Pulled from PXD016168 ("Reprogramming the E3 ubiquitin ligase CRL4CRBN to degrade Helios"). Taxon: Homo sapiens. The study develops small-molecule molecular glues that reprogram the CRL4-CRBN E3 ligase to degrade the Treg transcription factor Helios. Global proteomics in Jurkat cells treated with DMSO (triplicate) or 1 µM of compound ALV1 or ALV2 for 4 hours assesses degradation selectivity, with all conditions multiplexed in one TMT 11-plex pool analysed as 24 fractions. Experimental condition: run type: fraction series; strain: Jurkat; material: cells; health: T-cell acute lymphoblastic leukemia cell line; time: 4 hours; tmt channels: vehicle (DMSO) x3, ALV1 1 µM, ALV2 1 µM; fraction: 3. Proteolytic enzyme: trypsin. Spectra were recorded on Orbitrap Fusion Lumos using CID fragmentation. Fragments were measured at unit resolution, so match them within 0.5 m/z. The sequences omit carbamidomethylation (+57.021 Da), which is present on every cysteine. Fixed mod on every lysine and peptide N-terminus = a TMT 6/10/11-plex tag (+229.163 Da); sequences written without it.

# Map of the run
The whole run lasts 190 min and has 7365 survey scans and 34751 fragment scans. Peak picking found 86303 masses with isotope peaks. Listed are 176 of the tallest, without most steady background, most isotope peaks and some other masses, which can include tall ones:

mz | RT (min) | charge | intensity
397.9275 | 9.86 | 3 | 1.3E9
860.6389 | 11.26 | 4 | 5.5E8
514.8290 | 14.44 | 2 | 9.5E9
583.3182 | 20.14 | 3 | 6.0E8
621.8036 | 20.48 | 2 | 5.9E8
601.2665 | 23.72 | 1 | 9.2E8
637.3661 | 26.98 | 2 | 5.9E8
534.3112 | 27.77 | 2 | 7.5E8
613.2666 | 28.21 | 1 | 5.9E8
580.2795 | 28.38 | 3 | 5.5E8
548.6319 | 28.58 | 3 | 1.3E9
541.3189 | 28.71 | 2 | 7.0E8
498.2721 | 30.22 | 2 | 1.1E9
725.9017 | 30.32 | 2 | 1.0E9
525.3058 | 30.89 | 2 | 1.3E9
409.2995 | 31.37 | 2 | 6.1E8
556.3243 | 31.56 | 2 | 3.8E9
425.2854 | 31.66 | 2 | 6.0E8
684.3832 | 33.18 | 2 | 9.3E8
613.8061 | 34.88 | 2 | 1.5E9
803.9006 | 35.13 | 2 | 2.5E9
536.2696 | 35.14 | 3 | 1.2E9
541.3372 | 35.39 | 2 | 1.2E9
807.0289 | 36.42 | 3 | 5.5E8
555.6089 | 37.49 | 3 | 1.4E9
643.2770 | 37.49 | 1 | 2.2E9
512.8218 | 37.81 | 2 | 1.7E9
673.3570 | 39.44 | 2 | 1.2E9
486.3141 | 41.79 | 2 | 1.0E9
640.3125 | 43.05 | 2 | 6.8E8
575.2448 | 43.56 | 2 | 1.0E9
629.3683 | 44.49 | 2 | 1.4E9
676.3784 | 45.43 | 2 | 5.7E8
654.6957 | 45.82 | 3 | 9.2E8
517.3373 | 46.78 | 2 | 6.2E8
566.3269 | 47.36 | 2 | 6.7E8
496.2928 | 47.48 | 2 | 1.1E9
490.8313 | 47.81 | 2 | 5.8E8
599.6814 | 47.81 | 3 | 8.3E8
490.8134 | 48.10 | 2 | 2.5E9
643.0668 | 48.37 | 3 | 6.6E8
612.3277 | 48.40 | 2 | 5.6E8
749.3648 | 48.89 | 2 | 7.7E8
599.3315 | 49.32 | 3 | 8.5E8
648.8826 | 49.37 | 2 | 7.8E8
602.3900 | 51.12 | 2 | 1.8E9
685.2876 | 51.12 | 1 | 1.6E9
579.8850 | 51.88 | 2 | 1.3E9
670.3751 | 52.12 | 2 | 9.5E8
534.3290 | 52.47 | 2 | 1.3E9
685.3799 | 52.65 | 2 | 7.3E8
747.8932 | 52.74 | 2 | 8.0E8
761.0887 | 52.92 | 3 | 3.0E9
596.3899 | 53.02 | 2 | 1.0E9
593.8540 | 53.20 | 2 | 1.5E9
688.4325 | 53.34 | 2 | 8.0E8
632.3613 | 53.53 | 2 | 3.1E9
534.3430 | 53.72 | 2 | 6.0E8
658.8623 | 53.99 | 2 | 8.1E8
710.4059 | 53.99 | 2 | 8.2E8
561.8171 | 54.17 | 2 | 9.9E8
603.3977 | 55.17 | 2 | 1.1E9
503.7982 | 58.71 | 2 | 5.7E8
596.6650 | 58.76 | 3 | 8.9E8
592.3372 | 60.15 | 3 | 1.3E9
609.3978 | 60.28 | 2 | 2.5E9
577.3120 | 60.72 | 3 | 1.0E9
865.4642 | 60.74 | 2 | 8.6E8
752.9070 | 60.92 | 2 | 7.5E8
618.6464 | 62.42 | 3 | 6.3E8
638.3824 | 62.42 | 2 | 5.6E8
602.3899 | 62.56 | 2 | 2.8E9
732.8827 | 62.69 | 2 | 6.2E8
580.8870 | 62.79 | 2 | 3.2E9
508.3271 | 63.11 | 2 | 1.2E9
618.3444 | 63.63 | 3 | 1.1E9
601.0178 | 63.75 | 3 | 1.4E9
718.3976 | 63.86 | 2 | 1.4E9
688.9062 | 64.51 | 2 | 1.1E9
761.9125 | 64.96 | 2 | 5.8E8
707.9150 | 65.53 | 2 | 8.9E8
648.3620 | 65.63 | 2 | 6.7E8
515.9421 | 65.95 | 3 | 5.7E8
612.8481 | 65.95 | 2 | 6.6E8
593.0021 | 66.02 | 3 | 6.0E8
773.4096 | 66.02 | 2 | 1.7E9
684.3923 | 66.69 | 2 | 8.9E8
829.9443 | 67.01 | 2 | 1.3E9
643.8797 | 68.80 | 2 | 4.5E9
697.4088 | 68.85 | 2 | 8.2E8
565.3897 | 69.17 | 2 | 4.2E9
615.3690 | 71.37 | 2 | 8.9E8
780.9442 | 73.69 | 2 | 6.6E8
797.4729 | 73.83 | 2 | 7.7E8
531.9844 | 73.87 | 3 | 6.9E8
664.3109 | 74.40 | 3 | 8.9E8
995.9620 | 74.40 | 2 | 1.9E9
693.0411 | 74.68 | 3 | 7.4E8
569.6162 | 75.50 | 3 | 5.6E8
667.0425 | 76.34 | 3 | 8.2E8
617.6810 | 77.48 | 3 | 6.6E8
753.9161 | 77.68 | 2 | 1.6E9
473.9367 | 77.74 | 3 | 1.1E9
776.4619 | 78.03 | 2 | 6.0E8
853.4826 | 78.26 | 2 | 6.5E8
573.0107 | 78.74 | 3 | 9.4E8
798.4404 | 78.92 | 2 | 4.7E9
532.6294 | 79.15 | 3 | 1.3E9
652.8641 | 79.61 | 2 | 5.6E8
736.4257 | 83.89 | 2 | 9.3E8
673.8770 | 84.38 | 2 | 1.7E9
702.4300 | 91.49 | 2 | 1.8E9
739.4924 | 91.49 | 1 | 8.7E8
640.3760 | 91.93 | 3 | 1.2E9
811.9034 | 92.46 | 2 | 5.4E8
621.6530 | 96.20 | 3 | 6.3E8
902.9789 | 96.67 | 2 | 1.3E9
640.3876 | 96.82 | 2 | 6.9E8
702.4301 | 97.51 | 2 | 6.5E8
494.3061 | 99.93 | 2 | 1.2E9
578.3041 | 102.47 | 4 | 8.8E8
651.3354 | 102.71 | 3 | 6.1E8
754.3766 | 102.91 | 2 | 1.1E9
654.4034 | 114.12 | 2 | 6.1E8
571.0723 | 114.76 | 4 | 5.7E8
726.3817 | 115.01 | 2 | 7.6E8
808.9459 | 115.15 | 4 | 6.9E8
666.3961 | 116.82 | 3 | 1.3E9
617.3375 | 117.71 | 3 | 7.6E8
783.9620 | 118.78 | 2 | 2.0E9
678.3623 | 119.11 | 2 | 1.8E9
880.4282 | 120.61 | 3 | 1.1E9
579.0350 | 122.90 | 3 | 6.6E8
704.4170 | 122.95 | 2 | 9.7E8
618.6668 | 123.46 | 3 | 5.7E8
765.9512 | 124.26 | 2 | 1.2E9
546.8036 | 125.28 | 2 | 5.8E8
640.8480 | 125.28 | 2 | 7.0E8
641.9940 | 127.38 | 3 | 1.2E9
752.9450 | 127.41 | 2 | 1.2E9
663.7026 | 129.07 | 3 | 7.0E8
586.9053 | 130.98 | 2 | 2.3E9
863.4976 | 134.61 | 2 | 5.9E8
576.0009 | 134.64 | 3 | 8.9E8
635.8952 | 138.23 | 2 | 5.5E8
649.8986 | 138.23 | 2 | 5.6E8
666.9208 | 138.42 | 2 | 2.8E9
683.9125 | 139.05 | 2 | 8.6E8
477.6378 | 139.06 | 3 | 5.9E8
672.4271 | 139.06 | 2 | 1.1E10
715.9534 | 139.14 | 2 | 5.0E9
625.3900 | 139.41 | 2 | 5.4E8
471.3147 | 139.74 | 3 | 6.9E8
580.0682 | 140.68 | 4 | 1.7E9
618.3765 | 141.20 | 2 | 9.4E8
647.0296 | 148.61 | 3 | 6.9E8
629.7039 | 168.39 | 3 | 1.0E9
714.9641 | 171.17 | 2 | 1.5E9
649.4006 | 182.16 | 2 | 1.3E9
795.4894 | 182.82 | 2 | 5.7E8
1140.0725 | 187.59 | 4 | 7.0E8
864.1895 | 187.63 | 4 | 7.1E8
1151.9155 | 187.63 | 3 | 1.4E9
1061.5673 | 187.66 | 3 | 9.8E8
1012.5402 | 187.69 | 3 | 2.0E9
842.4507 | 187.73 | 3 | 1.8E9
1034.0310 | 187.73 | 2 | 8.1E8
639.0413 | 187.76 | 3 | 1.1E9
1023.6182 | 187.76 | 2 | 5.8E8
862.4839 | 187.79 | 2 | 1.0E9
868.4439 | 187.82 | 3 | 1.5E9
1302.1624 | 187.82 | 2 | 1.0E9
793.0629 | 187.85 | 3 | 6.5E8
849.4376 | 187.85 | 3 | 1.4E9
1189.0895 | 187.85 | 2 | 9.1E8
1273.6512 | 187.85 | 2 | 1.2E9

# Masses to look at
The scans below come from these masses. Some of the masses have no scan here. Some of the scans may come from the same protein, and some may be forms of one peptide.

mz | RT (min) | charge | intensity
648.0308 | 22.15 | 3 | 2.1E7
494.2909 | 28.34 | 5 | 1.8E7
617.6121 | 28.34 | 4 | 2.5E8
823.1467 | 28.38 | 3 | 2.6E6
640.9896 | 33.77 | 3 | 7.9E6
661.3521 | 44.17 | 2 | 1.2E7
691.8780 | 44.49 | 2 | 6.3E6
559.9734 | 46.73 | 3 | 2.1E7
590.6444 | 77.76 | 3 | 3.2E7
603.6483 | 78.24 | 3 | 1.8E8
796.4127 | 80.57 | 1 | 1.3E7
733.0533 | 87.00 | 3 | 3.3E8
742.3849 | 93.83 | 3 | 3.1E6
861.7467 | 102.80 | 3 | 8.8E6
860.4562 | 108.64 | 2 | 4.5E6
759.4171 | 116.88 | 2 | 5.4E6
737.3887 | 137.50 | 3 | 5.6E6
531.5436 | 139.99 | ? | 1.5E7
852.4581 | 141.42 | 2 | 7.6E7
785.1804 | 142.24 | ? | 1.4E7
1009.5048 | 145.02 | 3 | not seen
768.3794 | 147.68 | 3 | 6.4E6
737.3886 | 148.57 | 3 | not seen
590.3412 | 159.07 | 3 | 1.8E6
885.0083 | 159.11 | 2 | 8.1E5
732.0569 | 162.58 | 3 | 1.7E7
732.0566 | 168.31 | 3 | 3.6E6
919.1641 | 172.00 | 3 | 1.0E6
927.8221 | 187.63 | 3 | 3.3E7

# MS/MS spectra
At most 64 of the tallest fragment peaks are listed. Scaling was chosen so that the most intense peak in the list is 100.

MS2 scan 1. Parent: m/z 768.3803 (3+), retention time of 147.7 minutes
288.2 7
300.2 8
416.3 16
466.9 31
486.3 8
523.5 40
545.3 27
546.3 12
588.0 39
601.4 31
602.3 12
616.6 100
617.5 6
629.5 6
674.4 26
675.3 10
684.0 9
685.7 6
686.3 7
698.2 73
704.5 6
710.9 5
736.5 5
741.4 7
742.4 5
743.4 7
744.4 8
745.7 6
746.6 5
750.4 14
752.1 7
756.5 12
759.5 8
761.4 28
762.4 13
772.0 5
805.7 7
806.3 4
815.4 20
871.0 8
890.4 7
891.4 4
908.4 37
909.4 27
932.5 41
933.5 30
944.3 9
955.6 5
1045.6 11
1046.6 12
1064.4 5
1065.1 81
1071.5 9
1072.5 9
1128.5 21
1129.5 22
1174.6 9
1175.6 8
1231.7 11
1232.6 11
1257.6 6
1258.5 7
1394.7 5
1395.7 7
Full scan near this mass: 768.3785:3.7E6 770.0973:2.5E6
Potential peptides:
1. NAADPAYLEGYFSEEQLR picked at isotope +1 [85%]
2. N(deam)AADPAYLEGYFSEEQLR [15%]
Either deamidation, or the instrument picked a heavier isotope.
Protein: Breast cancer type 2 susceptibility protein (BRCA2, P51587)
Explained peaks, taking the likeliest candidate: 616.6 [b10++], 698.2 [b11++], 932.5 [b7+], 523.5 [b8++], 588.0 [b9++], 908.4 [y7+], 601.4 [b4+], 466.9 [b7++], 933.5 [b7+ M+1], 761.4 [y6+], 545.3 [y4+], 909.4 [y7+ M+1], 674.4 [y5+], 1128.5 [y9+], 416.3 [y3+], 762.4 [y6+ M+1], 602.3 [b4+ M+1], 546.3 [y4+ M+1], 1045.6 [b8+], 1231.7 [b10+], 1232.6 [b10+ M+1], 675.3 [y5+ M+1], 1071.5 [y8+], 1174.6 [b9+], 944.3 [y16++ or b15++], 486.3 [b3+], 1175.6 [b9+ M+1], 744.4 [y6-NH3+], 743.4 [y6-H2O+], 288.2 [y2+], 741.4 [a6+], 1257.6 [y10+], 629.5 [y10++], 1394.7 [b11+]

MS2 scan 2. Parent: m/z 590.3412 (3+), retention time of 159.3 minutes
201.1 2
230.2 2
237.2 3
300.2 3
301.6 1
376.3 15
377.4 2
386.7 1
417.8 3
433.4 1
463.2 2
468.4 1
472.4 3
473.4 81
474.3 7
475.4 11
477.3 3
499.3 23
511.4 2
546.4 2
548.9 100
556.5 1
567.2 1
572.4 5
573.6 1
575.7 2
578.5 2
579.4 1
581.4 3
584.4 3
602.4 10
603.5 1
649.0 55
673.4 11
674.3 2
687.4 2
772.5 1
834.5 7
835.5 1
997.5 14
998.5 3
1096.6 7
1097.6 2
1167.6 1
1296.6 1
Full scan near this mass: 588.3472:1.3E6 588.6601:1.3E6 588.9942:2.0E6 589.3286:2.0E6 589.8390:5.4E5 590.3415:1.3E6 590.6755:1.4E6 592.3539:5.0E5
Potential peptides:
1. VVQMFYVAEPK [99%]
Protein: BLOC-2 complex member HPS3 (HPS3, Q969F9)
Explained peaks: 548.9 [b7++], 473.4 [y2+], 649.0 [b9++], 499.3 [b6++], 376.3 [y1+], 997.5 [b6+], 673.4 [y4+], 602.4 [y3+], 834.5 [b5+], 1096.6 [b7+], 474.3 [y2+ M+1], 237.2 [y2++], 998.5 [b6+ M+1], 417.8 [b5++], 687.4 [b4+], 1097.6 [b7+ M+1], 674.3 [y4+ M+1], 377.4 [y1+ M+1], 772.5 [y5+], 835.5 [b5+ M+1], 603.5 [y3+ M+1], 1167.6 [b8+], 1296.6 [b9+]

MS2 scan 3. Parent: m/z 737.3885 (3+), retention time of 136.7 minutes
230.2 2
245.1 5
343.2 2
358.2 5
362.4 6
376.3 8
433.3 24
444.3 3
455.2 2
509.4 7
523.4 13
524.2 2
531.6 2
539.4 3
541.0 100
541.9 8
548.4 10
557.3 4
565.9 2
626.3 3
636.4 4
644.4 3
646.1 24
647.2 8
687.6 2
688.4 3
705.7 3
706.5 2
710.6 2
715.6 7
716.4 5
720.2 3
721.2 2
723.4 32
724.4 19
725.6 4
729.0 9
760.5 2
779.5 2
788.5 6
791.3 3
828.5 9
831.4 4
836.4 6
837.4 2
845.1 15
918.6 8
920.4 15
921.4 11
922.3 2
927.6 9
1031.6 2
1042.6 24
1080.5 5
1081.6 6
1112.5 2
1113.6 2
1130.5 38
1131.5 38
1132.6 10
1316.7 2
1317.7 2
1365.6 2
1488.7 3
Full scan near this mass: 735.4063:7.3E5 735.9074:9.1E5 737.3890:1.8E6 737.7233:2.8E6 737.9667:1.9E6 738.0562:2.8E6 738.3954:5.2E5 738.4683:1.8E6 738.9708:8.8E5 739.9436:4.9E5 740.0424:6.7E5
Potential peptides:
1. LM(ox)DGEEPLPM(ox)LPSYK [99%]
Protein: DNA topoisomerase 2-alpha (TOP2A, P11388)
Explained peaks: 541.0 [y7++], 1130.5 [b8+], 723.4 [y4+], 646.1 [y9++], 724.4 [y4+ M+1], 920.4 [b6+], 921.4 [b6+ M+1], 376.3 [y1+], 509.4 [b7++], 362.4 [y4++], 1080.5 [y7+], 644.4 [b4-H2O+], 626.3 [y3+], 791.3 [b5+], 539.4 [y2+]

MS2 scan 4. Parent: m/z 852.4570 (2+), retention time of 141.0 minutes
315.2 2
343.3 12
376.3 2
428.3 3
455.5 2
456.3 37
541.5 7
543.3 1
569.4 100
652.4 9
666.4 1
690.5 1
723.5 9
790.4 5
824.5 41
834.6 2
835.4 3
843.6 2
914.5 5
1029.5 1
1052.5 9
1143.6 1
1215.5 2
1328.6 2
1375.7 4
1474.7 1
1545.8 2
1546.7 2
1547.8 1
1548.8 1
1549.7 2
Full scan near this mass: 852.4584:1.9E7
Potential peptides:
1. VTMNDFDYLK [90%]
Protein: RAC-beta serine/threonine-protein kinase (AKT2, P31751)
Explained peaks: 652.4 [y3+], 1052.5 [b7+], 790.4 [b5+], 914.5 [y5+], 1375.7 [y9+], 843.6 [prec-H2O++], 1328.6 [b9+], 376.3 [y1+], 1215.5 [b8+], 1143.6 [y7+], 543.3 [b3-H2O+]

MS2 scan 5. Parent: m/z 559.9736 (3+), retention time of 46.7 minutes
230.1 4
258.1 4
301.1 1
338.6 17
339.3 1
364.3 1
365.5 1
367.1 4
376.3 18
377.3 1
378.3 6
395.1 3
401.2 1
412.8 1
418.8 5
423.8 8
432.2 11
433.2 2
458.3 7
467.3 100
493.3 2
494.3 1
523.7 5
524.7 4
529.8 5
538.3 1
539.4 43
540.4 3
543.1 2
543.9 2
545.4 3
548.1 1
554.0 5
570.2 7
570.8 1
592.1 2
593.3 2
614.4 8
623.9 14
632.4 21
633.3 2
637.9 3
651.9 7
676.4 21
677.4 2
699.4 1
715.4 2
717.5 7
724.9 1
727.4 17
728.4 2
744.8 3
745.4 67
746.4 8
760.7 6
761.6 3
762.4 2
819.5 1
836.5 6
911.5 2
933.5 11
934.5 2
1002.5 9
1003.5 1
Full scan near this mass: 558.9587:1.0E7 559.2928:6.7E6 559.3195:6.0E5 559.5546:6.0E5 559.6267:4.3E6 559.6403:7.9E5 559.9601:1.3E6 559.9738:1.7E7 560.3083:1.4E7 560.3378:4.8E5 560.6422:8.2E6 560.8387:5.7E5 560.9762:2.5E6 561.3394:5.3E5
Potential peptides:
1. SDISIPCHYK [99%]
Protein: Tyrosine-protein kinase ITK/TSK (ITK, Q08881)
Explained peaks: 467.3 [y5++], 745.4 [b5+], 539.4 [y2+], 676.4 [y3+], 632.4 [b4+], 376.3 [y1+], 727.4 [b5-H2O+], 338.6 [y3++], 623.9 [y8++], 933.5 [y5+], 432.2 [b2+], 1002.5 [b7+], 614.4 [b4-H2O+], 746.4 [b5+ M+1], 651.9 [b9++], 570.2 [b8++], 836.5 [y4+], 418.8 [y4++], 523.7 [y6++], 545.4 [b3+], 540.4 [y2+ M+1], 633.3 [b4+ M+1], 677.4 [y3+ M+1], 728.4 [b5-H2O+ M+1], 934.5 [y5+ M+1], 433.2 [b2+ M+1], 1003.5 [b7+ M+1], 377.3 [y1+ M+1]

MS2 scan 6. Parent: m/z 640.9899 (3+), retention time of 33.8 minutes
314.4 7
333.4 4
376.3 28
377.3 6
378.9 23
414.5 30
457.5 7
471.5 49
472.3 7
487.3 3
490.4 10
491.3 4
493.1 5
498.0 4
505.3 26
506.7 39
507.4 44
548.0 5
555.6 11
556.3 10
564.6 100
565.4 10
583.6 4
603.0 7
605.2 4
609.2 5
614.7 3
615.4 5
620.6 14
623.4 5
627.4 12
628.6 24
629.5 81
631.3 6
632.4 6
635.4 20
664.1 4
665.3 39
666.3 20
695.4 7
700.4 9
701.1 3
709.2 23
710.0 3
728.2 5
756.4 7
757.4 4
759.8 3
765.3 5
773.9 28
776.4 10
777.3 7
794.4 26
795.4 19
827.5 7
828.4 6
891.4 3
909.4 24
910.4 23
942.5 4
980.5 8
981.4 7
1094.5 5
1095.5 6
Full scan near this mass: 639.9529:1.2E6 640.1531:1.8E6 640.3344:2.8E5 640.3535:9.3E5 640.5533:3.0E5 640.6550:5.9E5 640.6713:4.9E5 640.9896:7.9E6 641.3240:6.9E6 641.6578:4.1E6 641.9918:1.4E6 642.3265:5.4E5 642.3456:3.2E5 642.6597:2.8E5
Potential peptides:
1. IFHEANADECEK [99%]
Protein: Breast cancer type 2 susceptibility protein (BRCA2, P51587)
Explained peaks: 564.6 [b8++], 471.5 [b6++], 506.7 [b7++], 665.3 [y3+], 414.5 [b5++], 376.3 [y1+], 505.3 [y2+], 794.4 [y4+], 628.6 [b9++], 909.4 [y5+], 709.2 [b10++], 378.9 [b4++], 666.3 [y3+ M+1], 627.4 [b3+], 776.4 [y4-H2O+], 490.4 [b2+], 980.5 [y6+], 756.4 [b4+], 827.5 [b5+], 377.3 [y1+ M+1], 1094.5 [y7+], 757.4 [b4+ M+1], 491.3 [b2+ M+1], 487.3 [y2-H2O+], 891.4 [y5-H2O+]

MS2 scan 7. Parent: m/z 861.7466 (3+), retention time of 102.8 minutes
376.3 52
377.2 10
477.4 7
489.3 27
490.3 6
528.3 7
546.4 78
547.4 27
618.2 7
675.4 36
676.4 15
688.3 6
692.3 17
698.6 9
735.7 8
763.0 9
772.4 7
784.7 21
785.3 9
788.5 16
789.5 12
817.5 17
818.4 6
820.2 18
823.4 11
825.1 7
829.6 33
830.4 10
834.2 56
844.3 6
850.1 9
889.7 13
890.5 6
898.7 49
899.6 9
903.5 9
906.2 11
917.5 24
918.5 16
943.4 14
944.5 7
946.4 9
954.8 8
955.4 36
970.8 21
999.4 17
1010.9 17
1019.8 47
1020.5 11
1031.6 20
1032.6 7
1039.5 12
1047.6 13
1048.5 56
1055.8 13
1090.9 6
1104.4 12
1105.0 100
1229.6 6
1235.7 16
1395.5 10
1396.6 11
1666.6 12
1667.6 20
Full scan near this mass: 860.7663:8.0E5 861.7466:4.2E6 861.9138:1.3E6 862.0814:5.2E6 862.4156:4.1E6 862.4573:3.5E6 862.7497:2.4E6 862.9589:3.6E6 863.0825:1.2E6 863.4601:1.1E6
Potential peptides:
1. NENTEGS(ph)PQEDGVELEGLK [98%]
Protein: DNA topoisomerase 2-alpha (TOP2A, P11388)
Explained peaks: 546.4 [y3+], 834.2 [b13++], 376.3 [y1+], 898.7 [b14++], 1019.8 [b16++], 675.4 [y4+], 547.4 [y3+ M+1], 489.3 [y2+], 917.5 [y6+], 999.4 [y16++ or b17-H3PO4++], 817.5 [b5+], 918.5 [y6+ M+1], 788.5 [y5+], 676.4 [y4+ M+1], 943.4 [b7-H3PO4+], 1104.4 [b18++], 1666.6 [b13+], 1396.6 [b10+ M+1], 906.2 [b15-H3PO4++], 377.2 [y1+ M+1], 1395.5 [b10+], 763.0 [y12-H2O++], 785.3 [b13-H3PO4++], 698.6 [b10++], 735.7 [b12-H3PO4++], 954.8 [b15++], 528.3 [y3-H2O+], 772.4 [y12++], 944.5 [b7-H3PO4+ M+1], 825.1 [b13-H2O++], 818.4 [b5+ M+1], 490.3 [y2+ M+1], 688.3 [b4+]

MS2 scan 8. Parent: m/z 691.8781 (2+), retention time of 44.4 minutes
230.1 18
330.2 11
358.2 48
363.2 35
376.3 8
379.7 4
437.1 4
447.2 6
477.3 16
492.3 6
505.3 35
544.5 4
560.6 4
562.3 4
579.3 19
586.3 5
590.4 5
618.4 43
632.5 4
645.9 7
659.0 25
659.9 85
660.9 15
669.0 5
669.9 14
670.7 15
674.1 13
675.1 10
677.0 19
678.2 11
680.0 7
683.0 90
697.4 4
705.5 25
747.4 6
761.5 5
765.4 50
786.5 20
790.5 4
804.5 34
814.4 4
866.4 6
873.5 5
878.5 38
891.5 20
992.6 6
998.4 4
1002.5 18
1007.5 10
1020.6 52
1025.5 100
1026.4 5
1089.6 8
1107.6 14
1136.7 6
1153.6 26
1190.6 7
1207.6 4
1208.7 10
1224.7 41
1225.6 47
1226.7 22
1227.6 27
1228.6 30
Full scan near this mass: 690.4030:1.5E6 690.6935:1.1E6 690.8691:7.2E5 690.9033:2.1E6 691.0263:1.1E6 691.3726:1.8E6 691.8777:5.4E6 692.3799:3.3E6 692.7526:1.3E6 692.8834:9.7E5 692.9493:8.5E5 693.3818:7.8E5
Potential peptides:
1. QFISVSESTR [99%]
Protein: Breast cancer type 2 susceptibility protein (BRCA2, P51587)
Explained peaks: 1025.5 [y9+], 683.0 [prec-H2O++], 1020.6 [b7+], 765.4 [y7+], 358.2 [b1+], 618.4 [b3+], 878.5 [y8+], 363.2 [y3+], 505.3 [b2+], 804.5 [b5+], 705.5 [b4+], 786.5 [b5-H2O+], 891.5 [b6+], 579.3 [y5+], 1002.5 [b7-H2O+], 477.3 [a2+], 1107.6 [b8+], 330.2 [a1+], 1208.7 [b9+], 1007.5 [y9-H2O+], 1089.6 [b8-H2O+], 1190.6 [b9-H2O+], 492.3 [y4+], 992.6 [a7+], 747.4 [y7-H2O+], 590.4 [a3+], 873.5 [b6-H2O+], 1026.4 [y9+ M+1], 562.3 [y5-NH3+]

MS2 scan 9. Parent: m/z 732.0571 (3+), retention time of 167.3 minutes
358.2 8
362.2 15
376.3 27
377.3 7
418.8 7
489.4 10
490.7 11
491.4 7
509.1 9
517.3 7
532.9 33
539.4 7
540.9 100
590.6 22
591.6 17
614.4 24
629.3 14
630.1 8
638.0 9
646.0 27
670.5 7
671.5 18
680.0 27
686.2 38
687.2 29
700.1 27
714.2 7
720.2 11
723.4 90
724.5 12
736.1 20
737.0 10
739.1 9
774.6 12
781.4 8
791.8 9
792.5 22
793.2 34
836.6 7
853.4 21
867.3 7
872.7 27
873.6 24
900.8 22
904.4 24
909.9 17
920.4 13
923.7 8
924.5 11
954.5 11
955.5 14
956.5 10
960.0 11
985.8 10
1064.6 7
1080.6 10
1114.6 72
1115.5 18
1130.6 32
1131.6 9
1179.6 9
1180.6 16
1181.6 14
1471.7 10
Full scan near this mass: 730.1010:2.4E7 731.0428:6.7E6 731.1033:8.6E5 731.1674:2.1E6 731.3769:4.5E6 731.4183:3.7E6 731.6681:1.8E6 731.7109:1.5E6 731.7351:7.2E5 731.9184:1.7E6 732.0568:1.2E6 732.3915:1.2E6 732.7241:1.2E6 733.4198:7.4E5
Against scan 3, the neutral mass is about 15.99 Da lighter. Recurring here: that scan's b6+, b8+, y1+, y2+, y4+ and y4++. Moved by the same mass, divided by the ion's charge: scan 3's y7+ to 1064.6, y7++ to 532.9, y9++ to 638.0.
Potential peptides:
1. LM(ox)DGEEPLPMLPSYK [95%]
Protein: DNA topoisomerase 2-alpha (TOP2A, P11388)
Explained peaks: 723.4 [y4+], 532.9 [y7++], 1130.6 [b8+], 376.3 [y1+], 680.0 [b10++], 614.4 [b9++], 853.4 [y13++], 909.9 [b14++], 362.2 [y4++], 920.4 [b6+], 724.5 [y4+ M+1], 1471.7 [b11+], 638.0 [y9++], 1131.6 [b8+ M+1], 358.2 [y1-H2O+], 1064.6 [y7+], 836.6 [y5+], 377.3 [y1+ M+1], 539.4 [y2+], 418.8 [y5++]

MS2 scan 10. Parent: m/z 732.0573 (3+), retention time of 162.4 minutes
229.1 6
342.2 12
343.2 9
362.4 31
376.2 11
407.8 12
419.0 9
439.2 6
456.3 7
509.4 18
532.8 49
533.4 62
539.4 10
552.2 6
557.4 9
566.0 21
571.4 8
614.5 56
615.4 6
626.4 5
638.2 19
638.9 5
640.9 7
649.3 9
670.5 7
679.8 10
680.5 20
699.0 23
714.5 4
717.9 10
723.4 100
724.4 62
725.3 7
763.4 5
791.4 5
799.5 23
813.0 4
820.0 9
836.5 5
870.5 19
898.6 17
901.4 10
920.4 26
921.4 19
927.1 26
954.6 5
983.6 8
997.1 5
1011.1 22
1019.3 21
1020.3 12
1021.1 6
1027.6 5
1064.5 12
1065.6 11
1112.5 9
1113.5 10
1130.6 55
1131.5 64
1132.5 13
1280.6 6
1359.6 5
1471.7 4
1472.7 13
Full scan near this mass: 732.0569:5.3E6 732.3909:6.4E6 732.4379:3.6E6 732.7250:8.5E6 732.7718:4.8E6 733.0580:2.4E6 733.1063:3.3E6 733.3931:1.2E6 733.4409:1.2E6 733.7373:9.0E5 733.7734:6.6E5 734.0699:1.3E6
The same precursor as scan 9, but 5 min earlier. Shared peaks include scan 9's y2+, y4+, y4++, y5+, y5++, y7+, y7++ and y9++.
Potential peptides:
1. LM(ox)DGEEPLPMLPSYK [99%]
Protein: DNA topoisomerase 2-alpha (TOP2A, P11388)
Explained peaks: 723.4 [y4+], 614.5 [b9++], 1130.6 [b8+], 532.8 [y7++], 362.4 [y4++], 920.4 [b6+], 566.0 [b8++], 921.4 [b6+ M+1], 638.2 [y9++], 509.4 [b7++], 1064.5 [y7+], 376.2 [y1+], 679.8 [b10++], 539.4 [y2+], 1112.5 [b8-H2O+], 419.0 [y5++], 836.5 [y5+], 791.4 [b5+], 626.4 [y3+], 763.4 [a5+], 1471.7 [b11+]

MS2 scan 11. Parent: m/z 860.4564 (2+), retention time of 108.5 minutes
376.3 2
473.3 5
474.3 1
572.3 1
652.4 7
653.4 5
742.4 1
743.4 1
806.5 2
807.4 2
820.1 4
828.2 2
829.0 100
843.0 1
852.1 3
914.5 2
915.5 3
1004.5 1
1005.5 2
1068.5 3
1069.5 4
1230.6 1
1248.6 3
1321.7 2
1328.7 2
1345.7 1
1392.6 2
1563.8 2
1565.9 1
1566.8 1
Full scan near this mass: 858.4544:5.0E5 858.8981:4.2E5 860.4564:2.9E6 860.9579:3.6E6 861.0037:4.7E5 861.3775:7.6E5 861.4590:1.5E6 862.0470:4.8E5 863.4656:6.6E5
Relative to scan 4, the neutral mass is about 16.00 Da heavier. The peaks in common include that scan's y1+, y3+ and y5+. Shifted by that mass: that scan's b5+ to 806.5, b7+ to 1068.5.
Potential peptides:
1. VTM(ox)NDFDYLK [90%]
Protein: RAC-beta serine/threonine-protein kinase (AKT2, P31751)
Explained peaks: 652.4 [y3+], 1068.5 [b7+], 914.5 [y5+], 806.5 [b5+], 376.3 [y1+]

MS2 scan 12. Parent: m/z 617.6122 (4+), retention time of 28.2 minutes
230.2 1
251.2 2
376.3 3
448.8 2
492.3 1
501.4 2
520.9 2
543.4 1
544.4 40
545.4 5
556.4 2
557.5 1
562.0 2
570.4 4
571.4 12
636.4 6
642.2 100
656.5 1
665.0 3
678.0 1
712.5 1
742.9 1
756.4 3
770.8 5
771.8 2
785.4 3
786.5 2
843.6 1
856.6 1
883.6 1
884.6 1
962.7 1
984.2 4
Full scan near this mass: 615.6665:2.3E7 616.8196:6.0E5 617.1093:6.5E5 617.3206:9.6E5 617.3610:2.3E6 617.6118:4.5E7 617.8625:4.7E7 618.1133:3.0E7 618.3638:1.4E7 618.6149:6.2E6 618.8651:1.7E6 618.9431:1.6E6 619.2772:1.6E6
Potential peptides:
1. RDPALNSGVSQKPDPAK [99%]
Protein: DNA topoisomerase 2-alpha (TOP2A, P11388)
Explained peaks: 642.2 [b14+++], 544.4 [y3+], 571.4 [b12+++], 545.4 [y3+ M+1], 984.2 [y15++], 756.4 [y5+], 665.0 [y8++], 376.3 [y1+], 520.9 [b8++], 501.4 [b2+], 251.2 [b2++]

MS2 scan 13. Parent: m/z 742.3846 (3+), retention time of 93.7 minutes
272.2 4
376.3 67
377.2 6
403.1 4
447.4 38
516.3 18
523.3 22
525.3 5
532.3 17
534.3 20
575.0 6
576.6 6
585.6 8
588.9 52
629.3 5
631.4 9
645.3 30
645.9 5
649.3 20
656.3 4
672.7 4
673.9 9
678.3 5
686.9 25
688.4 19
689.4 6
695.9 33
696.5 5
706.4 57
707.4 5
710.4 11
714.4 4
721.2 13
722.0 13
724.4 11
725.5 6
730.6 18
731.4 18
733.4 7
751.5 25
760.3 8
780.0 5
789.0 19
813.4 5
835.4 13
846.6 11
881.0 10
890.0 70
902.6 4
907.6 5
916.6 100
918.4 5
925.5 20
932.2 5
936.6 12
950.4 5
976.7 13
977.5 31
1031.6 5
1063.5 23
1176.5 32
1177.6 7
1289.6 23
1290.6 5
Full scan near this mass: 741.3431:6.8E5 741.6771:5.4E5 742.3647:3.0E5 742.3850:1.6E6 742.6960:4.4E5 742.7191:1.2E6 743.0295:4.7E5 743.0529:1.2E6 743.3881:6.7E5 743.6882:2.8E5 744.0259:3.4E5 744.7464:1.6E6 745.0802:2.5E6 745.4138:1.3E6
Potential peptides:
1. NS(fo)TECTLILTEGDSAK [45%]
2. NST(fo)ECTLILTEGDSAK [25%]
3. NSTECT(fo)LILTEGDSAK [15%]
The fragments leave the site open.
Protein: DNA topoisomerase 2-alpha (TOP2A, P11388)
Explained peaks, taking the likeliest candidate: 916.6 [b15-H2O++], 890.0 [b14++], 376.3 [y1+], 706.4 [y5+], 588.9 [b8++], 447.4 [y2+], 695.9 [b10++], 1176.5 [b8+], 645.3 [b9++], 686.9 [b10-H2O++], 751.5 [b11-H2O++], 1063.5 [b7+], 1289.6 [b9+], 534.3 [y3+], 649.3 [y4+], 925.5 [b15++], 688.4 [y5-H2O+], 789.0 [b12++], 516.3 [y8-H2O++ or y3-H2O+], 532.3 [a3+], 835.4 [y6+], 936.6 [y7+], 846.6 [b13++], 881.0 [b14-H2O++], 631.4 [y4-H2O+], 1177.6 [b8+ M+1], 377.2 [y1+ M+1], 525.3 [y8++], 1290.6 [b9+ M+1], 1031.6 [y8-H2O+], 707.4 [y5+ M+1], 950.4 [b6+], 780.0 [b12-H2O++], 918.4 [y7-H2O+]

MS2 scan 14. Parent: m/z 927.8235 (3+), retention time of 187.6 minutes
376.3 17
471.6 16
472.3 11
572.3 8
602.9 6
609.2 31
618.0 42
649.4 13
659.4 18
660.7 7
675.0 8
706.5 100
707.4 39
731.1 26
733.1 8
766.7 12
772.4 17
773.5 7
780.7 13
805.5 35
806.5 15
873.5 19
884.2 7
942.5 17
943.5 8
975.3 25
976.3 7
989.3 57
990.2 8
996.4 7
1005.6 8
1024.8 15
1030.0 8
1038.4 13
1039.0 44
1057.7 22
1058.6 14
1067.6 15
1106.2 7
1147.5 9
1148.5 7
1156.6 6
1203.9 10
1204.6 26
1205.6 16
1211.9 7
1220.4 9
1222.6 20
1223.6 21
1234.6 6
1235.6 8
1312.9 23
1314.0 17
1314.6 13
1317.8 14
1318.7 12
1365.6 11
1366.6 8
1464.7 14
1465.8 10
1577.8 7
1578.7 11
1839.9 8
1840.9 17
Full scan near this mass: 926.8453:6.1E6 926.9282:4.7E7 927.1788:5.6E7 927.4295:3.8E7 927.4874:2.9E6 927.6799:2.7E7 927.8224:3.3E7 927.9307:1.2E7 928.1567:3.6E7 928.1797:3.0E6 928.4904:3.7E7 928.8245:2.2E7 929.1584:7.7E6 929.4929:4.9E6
Potential peptides:
1. LQTSLTCNSMVLFDHVGCLK [99%]
Protein: DNA topoisomerase 2-alpha (TOP2A, P11388)
Explained peaks: 706.5 [y4+], 989.3 [b15++], 618.0 [b9++], 707.4 [y4+ M+1], 805.5 [y5+], 1204.6 [y8+], 1057.7 [y7+], 873.5 [b6+], 659.4 [b4+], 942.5 [y6+], 376.3 [y1+], 772.4 [b5+], 1205.6 [y8+ M+1], 806.5 [y5+ M+1], 1317.8 [y9+], 1058.6 [y7+ M+1], 1464.7 [b11+], 649.4 [y3+], 780.7 [b12-H2O++], 1038.4 [b16++], 1318.7 [y9+ M+1], 1365.6 [b10+], 1465.8 [b11+ M+1], 1203.9 [b19++], 1147.5 [b8+ or b18++], 1220.4 [y19++], 1005.6 [y15++ or a7+], 1839.9 [b14+], 1366.6 [b10+ M+1], 733.1 [b11++], 943.5 [y6+ M+1], 572.3 [b3+], 996.4 [y15-H2O++], 773.5 [b5+ M+1], 1577.8 [b12+], 602.9 [y8++], 1234.6 [b9+], 1156.6 [y18++]

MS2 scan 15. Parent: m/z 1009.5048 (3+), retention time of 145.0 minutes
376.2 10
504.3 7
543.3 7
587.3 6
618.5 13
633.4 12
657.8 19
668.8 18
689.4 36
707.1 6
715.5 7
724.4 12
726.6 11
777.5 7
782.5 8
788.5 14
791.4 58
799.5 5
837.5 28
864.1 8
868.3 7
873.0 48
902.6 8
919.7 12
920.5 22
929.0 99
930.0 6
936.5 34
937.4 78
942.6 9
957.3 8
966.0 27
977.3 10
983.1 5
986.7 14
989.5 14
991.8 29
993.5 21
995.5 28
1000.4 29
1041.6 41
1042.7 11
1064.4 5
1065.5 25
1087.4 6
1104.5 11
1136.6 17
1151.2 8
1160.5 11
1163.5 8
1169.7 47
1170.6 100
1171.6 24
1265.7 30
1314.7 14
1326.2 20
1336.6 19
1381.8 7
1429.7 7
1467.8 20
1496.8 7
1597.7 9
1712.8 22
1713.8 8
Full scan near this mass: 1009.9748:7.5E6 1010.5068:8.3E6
Potential peptides:
1. YSFVSEVEPNDTDPLDSNVANQK [99%]
Protein: Breast cancer type 2 susceptibility protein (BRCA2, P51587)
Explained peaks: 1170.6 [b8+], 929.0 [y15++], 1169.7 [b19++], 1041.6 [b7+], 689.4 [y4+], 1171.6 [b8+ M+1], 1712.8 [b13+], 920.5 [y15-NH3++ or y15-H2O++], 993.5 [y16++], 1326.2 [b22++], 657.8 [y10++], 989.5 [y7+], 788.5 [y5+], 1314.7 [y10+], 618.5 [y3+], 1160.5 [b19-H2O++], 1104.5 [y8+], 726.6 [b4+], 1042.7 [b7+ M+1], 376.2 [y1+], 942.6 [b6+], 1597.7 [b12+], 1713.8 [b13+ M+1], 1151.2 [y19++], 902.6 [y6+], 1381.8 [b10+], 504.3 [y2+], 1429.7 [y11+], 715.5 [y11++], 1496.8 [b11+], 1087.4 [y8-NH3+], 799.5 [b12++]

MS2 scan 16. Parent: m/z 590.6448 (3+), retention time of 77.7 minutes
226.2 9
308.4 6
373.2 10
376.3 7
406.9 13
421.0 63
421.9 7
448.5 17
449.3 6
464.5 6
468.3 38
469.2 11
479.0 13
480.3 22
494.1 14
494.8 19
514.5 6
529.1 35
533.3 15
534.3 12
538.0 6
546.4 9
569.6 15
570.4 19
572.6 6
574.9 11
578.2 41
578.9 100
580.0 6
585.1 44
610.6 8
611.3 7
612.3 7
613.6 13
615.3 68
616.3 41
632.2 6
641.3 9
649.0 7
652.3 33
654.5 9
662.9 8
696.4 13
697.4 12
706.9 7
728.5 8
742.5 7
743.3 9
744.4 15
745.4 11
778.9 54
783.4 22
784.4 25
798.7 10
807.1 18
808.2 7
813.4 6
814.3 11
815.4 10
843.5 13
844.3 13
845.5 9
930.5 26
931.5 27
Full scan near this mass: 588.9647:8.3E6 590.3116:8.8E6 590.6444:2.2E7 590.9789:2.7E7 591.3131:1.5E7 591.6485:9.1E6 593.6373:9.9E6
Potential peptides:
1. THFPQFSYSASIR [99%]
Protein: RAC-beta serine/threonine-protein kinase (AKT2, P31751)
Explained peaks: 615.3 [b3+], 421.0 [b5++], 578.2 [y10++], 468.3 [b2+], 652.3 [y11++], 930.5 [y8+], 783.4 [y7+], 533.3 [y5+], 494.1 [b6++], 696.4 [y6+], 469.2 [b2+ M+1], 798.7 [b12++], 610.6 [b8-H2O++], 662.9 [b9++], 538.0 [b7++]

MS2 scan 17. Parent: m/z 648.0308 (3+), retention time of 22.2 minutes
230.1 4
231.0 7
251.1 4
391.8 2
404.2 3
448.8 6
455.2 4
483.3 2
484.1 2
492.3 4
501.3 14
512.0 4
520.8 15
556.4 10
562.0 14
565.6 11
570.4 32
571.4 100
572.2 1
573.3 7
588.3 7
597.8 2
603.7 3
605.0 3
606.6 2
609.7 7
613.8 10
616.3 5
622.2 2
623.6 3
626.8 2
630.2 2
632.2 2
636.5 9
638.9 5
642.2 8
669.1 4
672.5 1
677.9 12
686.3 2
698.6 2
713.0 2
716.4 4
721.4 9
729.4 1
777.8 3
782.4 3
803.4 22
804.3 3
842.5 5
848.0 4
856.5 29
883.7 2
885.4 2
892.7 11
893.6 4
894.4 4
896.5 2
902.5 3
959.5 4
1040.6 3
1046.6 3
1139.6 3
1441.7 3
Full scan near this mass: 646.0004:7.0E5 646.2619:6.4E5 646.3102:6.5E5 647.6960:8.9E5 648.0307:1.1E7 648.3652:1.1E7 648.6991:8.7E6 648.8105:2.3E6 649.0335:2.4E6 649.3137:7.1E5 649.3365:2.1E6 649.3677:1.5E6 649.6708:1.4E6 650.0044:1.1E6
Against scan 12, the neutral mass is about 525.35 Da lighter. Recurring here: scan 12's b2+, b2++ and b8++. Shifted by that mass, divided by the ion's charge: that scan's y5+ to 231.0 (y2+ here), y15++ to 721.4 (y12++ here).
Potential peptides:
1. RDPALNSGVSQKPD [99%]
Protein: DNA topoisomerase 2-alpha (TOP2A, P11388)
Explained peaks: 571.4 [b12+++ or y3-NH3+], 570.4 [b9++ or a3+], 856.5 [b12++], 803.4 [y5+], 520.8 [b8++], 501.3 [b2+], 677.9 [b11++], 565.6 [b12-H2O+++ or b12-NH3+++], 613.8 [b10++], 721.4 [y12++], 642.2 [prec-H2O+++], 588.3 [y3+], 231.0 [y2+], 448.8 [b6++], 492.3 [b7++], 716.4 [y4+], 959.5 [y7+], 251.1 [b2++], 804.3 [y5+ M+1], 1040.6 [b8+], 1139.6 [b9+], 902.5 [y6+], 782.4 [b5+], 1046.6 [y8+], 1441.7 [y12+], 896.5 [b6+]

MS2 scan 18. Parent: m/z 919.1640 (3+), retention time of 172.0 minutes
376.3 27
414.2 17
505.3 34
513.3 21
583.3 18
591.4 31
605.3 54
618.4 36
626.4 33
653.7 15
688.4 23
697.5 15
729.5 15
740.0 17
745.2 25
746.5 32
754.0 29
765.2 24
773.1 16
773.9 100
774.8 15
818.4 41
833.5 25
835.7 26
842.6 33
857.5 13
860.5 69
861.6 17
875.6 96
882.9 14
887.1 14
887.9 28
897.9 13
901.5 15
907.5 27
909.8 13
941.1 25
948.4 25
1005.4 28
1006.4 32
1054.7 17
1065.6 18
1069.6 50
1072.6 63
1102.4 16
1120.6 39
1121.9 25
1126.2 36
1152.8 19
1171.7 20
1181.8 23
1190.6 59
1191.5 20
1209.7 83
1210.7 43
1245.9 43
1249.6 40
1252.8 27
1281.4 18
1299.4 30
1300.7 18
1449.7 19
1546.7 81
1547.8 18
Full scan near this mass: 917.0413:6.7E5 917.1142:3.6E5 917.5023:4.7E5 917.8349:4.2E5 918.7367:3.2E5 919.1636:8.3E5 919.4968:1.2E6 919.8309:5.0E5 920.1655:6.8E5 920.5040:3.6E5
Potential peptides:
1. AIVLFSPDHPSLENMEQIEK [99%]
Protein: Nuclear receptor subfamily 2 group C member 1 (NR2C1, P13056)
Explained peaks: 773.9 [y11++], 875.6 [y5+ or b14++], 1209.7 [b9+], 1546.7 [y11+], 860.5 [b6+], 1072.6 [b8+], 1190.6 [b19++], 605.3 [b9++], 1069.6 [b17++], 1210.7 [b9+ M+1], 818.4 [b13++], 1249.6 [y8+], 1120.6 [y7+], 618.4 [y3+], 1126.2 [b18++], 505.3 [y2+], 626.4 [b4+], 842.6 [y12++], 746.5 [y4+], 1006.4 [y6+], 754.0 [b12++], 1005.4 [b16++], 376.3 [y1+], 833.5 [y12-H2O++], 948.4 [y14++], 941.1 [b15++], 745.2 [b12-H2O++], 1121.9 [y17++], 688.4 [b11-H2O++], 1181.8 [b19-H2O++ or a9+], 513.3 [b3+], 1171.7 [y18++], 1449.7 [y10+], 1065.6 [y16++], 1547.8 [y11+ M+1], 861.6 [b6+ M+1], 1054.7 [b8-H2O+], 414.2 [b2+], 729.5 [y4-NH3+], 697.5 [b11++], 857.5 [y5-H2O+]

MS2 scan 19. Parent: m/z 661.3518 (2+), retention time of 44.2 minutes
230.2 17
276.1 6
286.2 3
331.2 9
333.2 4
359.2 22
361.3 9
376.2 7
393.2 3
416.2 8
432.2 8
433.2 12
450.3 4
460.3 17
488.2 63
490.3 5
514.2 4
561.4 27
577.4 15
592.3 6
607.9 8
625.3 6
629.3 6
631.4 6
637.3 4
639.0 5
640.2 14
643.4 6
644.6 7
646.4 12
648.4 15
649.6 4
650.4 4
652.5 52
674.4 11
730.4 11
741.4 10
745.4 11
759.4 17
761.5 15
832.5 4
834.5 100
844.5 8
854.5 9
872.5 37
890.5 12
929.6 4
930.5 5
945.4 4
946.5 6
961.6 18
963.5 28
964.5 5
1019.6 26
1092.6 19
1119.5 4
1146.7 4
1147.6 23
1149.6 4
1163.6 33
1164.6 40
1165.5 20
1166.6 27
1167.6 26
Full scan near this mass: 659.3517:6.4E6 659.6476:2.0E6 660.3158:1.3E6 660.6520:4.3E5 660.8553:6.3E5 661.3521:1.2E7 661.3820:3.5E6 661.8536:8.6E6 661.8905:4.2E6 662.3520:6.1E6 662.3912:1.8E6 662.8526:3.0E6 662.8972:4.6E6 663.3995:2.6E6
Potential peptides:
1. EEPSSIFQR [99%]
Protein: Mediator of RNA polymerase II transcription subunit 6 (MED6, O75586)
Explained peaks: 834.5 [y7+], 488.2 [b2+], 652.5 [prec-H2O++], 872.5 [b6+], 963.5 [y8+], 1019.6 [b7+], 1147.6 [b8+], 359.2 [b1+], 759.4 [b5+], 460.3 [a2+], 433.2 [y3-NH3+], 741.4 [b5-H2O+], 331.2 [a1+], 854.5 [b6-H2O+], 844.5 [a6+], 432.2 [y3-H2O+], 946.5 [y8-NH3+], 964.5 [y8+ M+1], 450.3 [y3+], 650.4 [y5+], 945.4 [y8-H2O+], 286.2 [y2-NH3+]

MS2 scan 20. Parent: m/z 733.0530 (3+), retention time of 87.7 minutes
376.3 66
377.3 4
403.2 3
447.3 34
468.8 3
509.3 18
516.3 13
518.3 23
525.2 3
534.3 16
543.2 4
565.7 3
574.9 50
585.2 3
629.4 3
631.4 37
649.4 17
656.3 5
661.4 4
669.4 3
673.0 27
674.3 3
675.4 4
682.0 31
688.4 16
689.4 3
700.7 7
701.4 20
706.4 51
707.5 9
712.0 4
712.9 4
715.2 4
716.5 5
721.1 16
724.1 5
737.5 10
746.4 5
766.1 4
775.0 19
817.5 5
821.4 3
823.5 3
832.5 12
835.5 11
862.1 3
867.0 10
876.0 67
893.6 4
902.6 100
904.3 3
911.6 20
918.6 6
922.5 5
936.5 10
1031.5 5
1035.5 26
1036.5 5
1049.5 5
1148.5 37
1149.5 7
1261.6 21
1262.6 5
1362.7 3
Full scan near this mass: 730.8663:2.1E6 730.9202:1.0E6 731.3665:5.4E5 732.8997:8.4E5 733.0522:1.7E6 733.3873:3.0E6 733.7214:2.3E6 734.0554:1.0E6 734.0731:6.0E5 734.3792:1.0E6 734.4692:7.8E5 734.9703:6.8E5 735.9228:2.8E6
Potential peptides:
1. NSTECTLILTEGDSAK [99%]
Protein: DNA topoisomerase 2-alpha (TOP2A, P11388)
Explained peaks: 902.6 [b15-H2O++], 876.0 [b14++], 376.3 [y1+], 706.4 [y5+], 574.9 [b8++], 1148.5 [b8+], 631.4 [b9++], 447.3 [y2+], 682.0 [b10++], 673.0 [b10-H2O++], 1035.5 [b7+], 518.3 [b7++], 1261.6 [b9+], 911.6 [b15++], 775.0 [b12++], 649.4 [y4+], 534.3 [y3+], 688.4 [y5-H2O+], 516.3 [y8-H2O++ or y3-H2O+], 832.5 [b13++], 835.5 [y6+], 737.5 [b11-H2O++], 867.0 [b14-H2O++], 936.5 [y7+], 707.5 [y5+ M+1], 1149.5 [b8+ M+1], 1036.5 [b7+ M+1], 922.5 [b6+], 1262.6 [b9+ M+1], 1049.5 [y8+], 817.5 [y6-H2O+], 746.4 [b11++], 377.3 [y1+ M+1], 661.4 [b4+], 766.1 [b12-H2O++], 1362.7 [b10+], 823.5 [b13-H2O++], 403.2 [a2+], 904.3 [b6-H2O+], 629.4 [y10-H2O++], 525.2 [y8++], 468.8 [y7++], 821.4 [b5+]

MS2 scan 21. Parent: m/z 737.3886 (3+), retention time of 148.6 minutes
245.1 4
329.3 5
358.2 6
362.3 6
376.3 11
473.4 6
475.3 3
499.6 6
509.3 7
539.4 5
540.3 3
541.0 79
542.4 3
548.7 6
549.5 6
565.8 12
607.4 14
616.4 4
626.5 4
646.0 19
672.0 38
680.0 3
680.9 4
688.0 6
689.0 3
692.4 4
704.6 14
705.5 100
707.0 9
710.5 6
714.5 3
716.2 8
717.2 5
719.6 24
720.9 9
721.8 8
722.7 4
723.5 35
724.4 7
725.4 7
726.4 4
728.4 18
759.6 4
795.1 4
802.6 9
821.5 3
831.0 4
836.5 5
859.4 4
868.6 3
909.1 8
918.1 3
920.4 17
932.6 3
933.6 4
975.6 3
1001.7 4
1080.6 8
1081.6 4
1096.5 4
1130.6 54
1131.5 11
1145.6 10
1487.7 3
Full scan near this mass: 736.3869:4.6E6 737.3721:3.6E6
Same precursor as scan 3, but 12 min later. The peaks in common include that scan's y1+, y2+, y3+, y4+, y4++, y7+, y7++ and y9++.
Potential peptides:
1. LM(ox)DGEEPLPM(ox)LPSYK [99%]
Protein: DNA topoisomerase 2-alpha (TOP2A, P11388)
Explained peaks: 705.5 [y4-H2O+], 541.0 [y7++], 1130.6 [b8+], 723.5 [y4+], 646.0 [y9++], 920.4 [b6+], 565.8 [b8++], 376.3 [y1+], 1131.5 [b8+ M+1], 1080.6 [y7+], 909.1 [b14-H2O++], 724.4 [y4+ M+1], 509.3 [b7++], 362.3 [y4++], 688.0 [b10++], 710.5 [y10++], 836.5 [y5+], 539.4 [y2+], 626.5 [y3+], 1081.6 [y7+ M+1], 1487.7 [b11+], 918.1 [b14++]

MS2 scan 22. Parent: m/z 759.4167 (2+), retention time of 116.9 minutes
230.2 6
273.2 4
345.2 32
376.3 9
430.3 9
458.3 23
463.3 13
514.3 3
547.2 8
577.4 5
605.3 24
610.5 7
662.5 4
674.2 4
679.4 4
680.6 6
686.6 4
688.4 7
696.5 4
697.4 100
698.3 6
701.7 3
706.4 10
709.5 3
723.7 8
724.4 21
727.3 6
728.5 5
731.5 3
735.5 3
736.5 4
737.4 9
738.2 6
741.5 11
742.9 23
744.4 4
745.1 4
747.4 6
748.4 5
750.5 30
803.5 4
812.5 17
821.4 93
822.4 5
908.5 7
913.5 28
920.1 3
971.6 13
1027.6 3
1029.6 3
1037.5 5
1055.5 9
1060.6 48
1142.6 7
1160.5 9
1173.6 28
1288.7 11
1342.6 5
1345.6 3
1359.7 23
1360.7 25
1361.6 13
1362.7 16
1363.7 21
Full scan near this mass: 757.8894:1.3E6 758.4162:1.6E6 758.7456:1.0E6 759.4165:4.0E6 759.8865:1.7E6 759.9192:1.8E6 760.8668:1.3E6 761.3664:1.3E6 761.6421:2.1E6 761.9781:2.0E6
Potential peptides:
1. DIFTDSFSK [99%]
Protein: Breast cancer type 2 susceptibility protein (BRCA2, P51587)
Explained peaks: 697.4 [y4+], 821.4 [b5+], 1060.6 [y7+], 345.2 [b1+], 750.5 [prec-H2O++], 913.5 [y6+], 1173.6 [y8+], 605.3 [b3+], 458.3 [b2+], 812.5 [y5+], 463.3 [y2+], 706.4 [b4+], 376.3 [y1+], 430.3 [a2+], 1055.5 [b7+], 1142.6 [b8+], 908.5 [b6+], 688.4 [b4-H2O+], 610.5 [y3+], 698.3 [y4+ M+1], 822.4 [b5+ M+1], 1037.5 [b7-H2O+], 577.4 [a3+], 679.4 [y4-H2O+], 803.5 [b5-H2O+], 1027.6 [a7+]

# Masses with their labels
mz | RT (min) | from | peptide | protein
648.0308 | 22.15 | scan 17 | RDPALNSGVSQKPD | TOP2A
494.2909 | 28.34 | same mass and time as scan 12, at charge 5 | RDPALNSGVSQKPDPAK | TOP2A
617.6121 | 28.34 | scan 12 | RDPALNSGVSQKPDPAK | TOP2A
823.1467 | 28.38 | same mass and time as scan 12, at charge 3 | RDPALNSGVSQKPDPAK | TOP2A
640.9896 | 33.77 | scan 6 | IFHEANADECEK | BRCA2
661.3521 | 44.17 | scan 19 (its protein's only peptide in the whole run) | EEPSSIFQR | MED6 (rests on one peptide)
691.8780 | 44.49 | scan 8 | QFISVSESTR | BRCA2
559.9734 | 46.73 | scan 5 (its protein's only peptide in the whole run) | SDISIPCHYK | ITK (rests on one peptide)
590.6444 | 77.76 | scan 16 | THFPQFSYSASIR | AKT2
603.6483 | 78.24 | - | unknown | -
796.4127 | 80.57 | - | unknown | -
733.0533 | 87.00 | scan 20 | NSTECTLILTEGDSAK | TOP2A
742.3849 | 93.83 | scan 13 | NS(fo)TECTLILTEGDSAK (site uncertain) | TOP2A
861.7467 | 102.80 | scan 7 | NENTEGS(ph)PQEDGVELEGLK | TOP2A
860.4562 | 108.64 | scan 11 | VTM(ox)NDFDYLK | AKT2
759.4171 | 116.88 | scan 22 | DIFTDSFSK | BRCA2
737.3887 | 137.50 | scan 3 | LM(ox)DGEEPLPM(ox)LPSYK | TOP2A
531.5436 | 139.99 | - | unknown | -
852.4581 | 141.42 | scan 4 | VTMNDFDYLK | AKT2
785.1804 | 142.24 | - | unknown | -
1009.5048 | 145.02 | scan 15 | YSFVSEVEPNDTDPLDSNVANQK | BRCA2
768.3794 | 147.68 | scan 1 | NAADPAYLEGYFSEEQLR picked at isotope +1 | BRCA2
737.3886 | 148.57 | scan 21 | LM(ox)DGEEPLPM(ox)LPSYK | TOP2A
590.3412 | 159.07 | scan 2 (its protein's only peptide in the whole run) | VVQMFYVAEPK | HPS3 (rests on one peptide)
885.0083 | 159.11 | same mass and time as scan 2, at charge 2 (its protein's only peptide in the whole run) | VVQMFYVAEPK | HPS3 (rests on one peptide)
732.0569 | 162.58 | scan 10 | LM(ox)DGEEPLPMLPSYK | TOP2A
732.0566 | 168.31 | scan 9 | LM(ox)DGEEPLPMLPSYK | TOP2A
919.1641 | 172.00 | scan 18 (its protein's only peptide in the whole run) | AIVLFSPDHPSLENMEQIEK | NR2C1 (rests on one peptide)
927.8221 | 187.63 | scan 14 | LQTSLTCNSMVLFDHVGCLK | TOP2A

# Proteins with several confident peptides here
- Scans 1, 6, 8, 15 and 22: 5 peptides of Breast cancer type 2 susceptibility protein (BRCA2, P51587). These scans cover residues 332-343, 352-374, 1864-1872, 2910-2927 and 3361-3370 of its 3418 residues.
- Scans 3, 7, 9, 10, 12, 13, 14, 17, 20 and 21: 6 peptides of DNA topoisomerase 2-alpha (TOP2A, P11388). These scans cover residues 451-466, 879-893, 991-1010, 1241-1259 and 1443-1459 of its 1531 residues.
- Scans 4, 11 and 16: 2 peptides of RAC-beta serine/threonine-protein kinase (AKT2, P31751). These scans cover residues 147-156 and 468-480 of its 481 residues.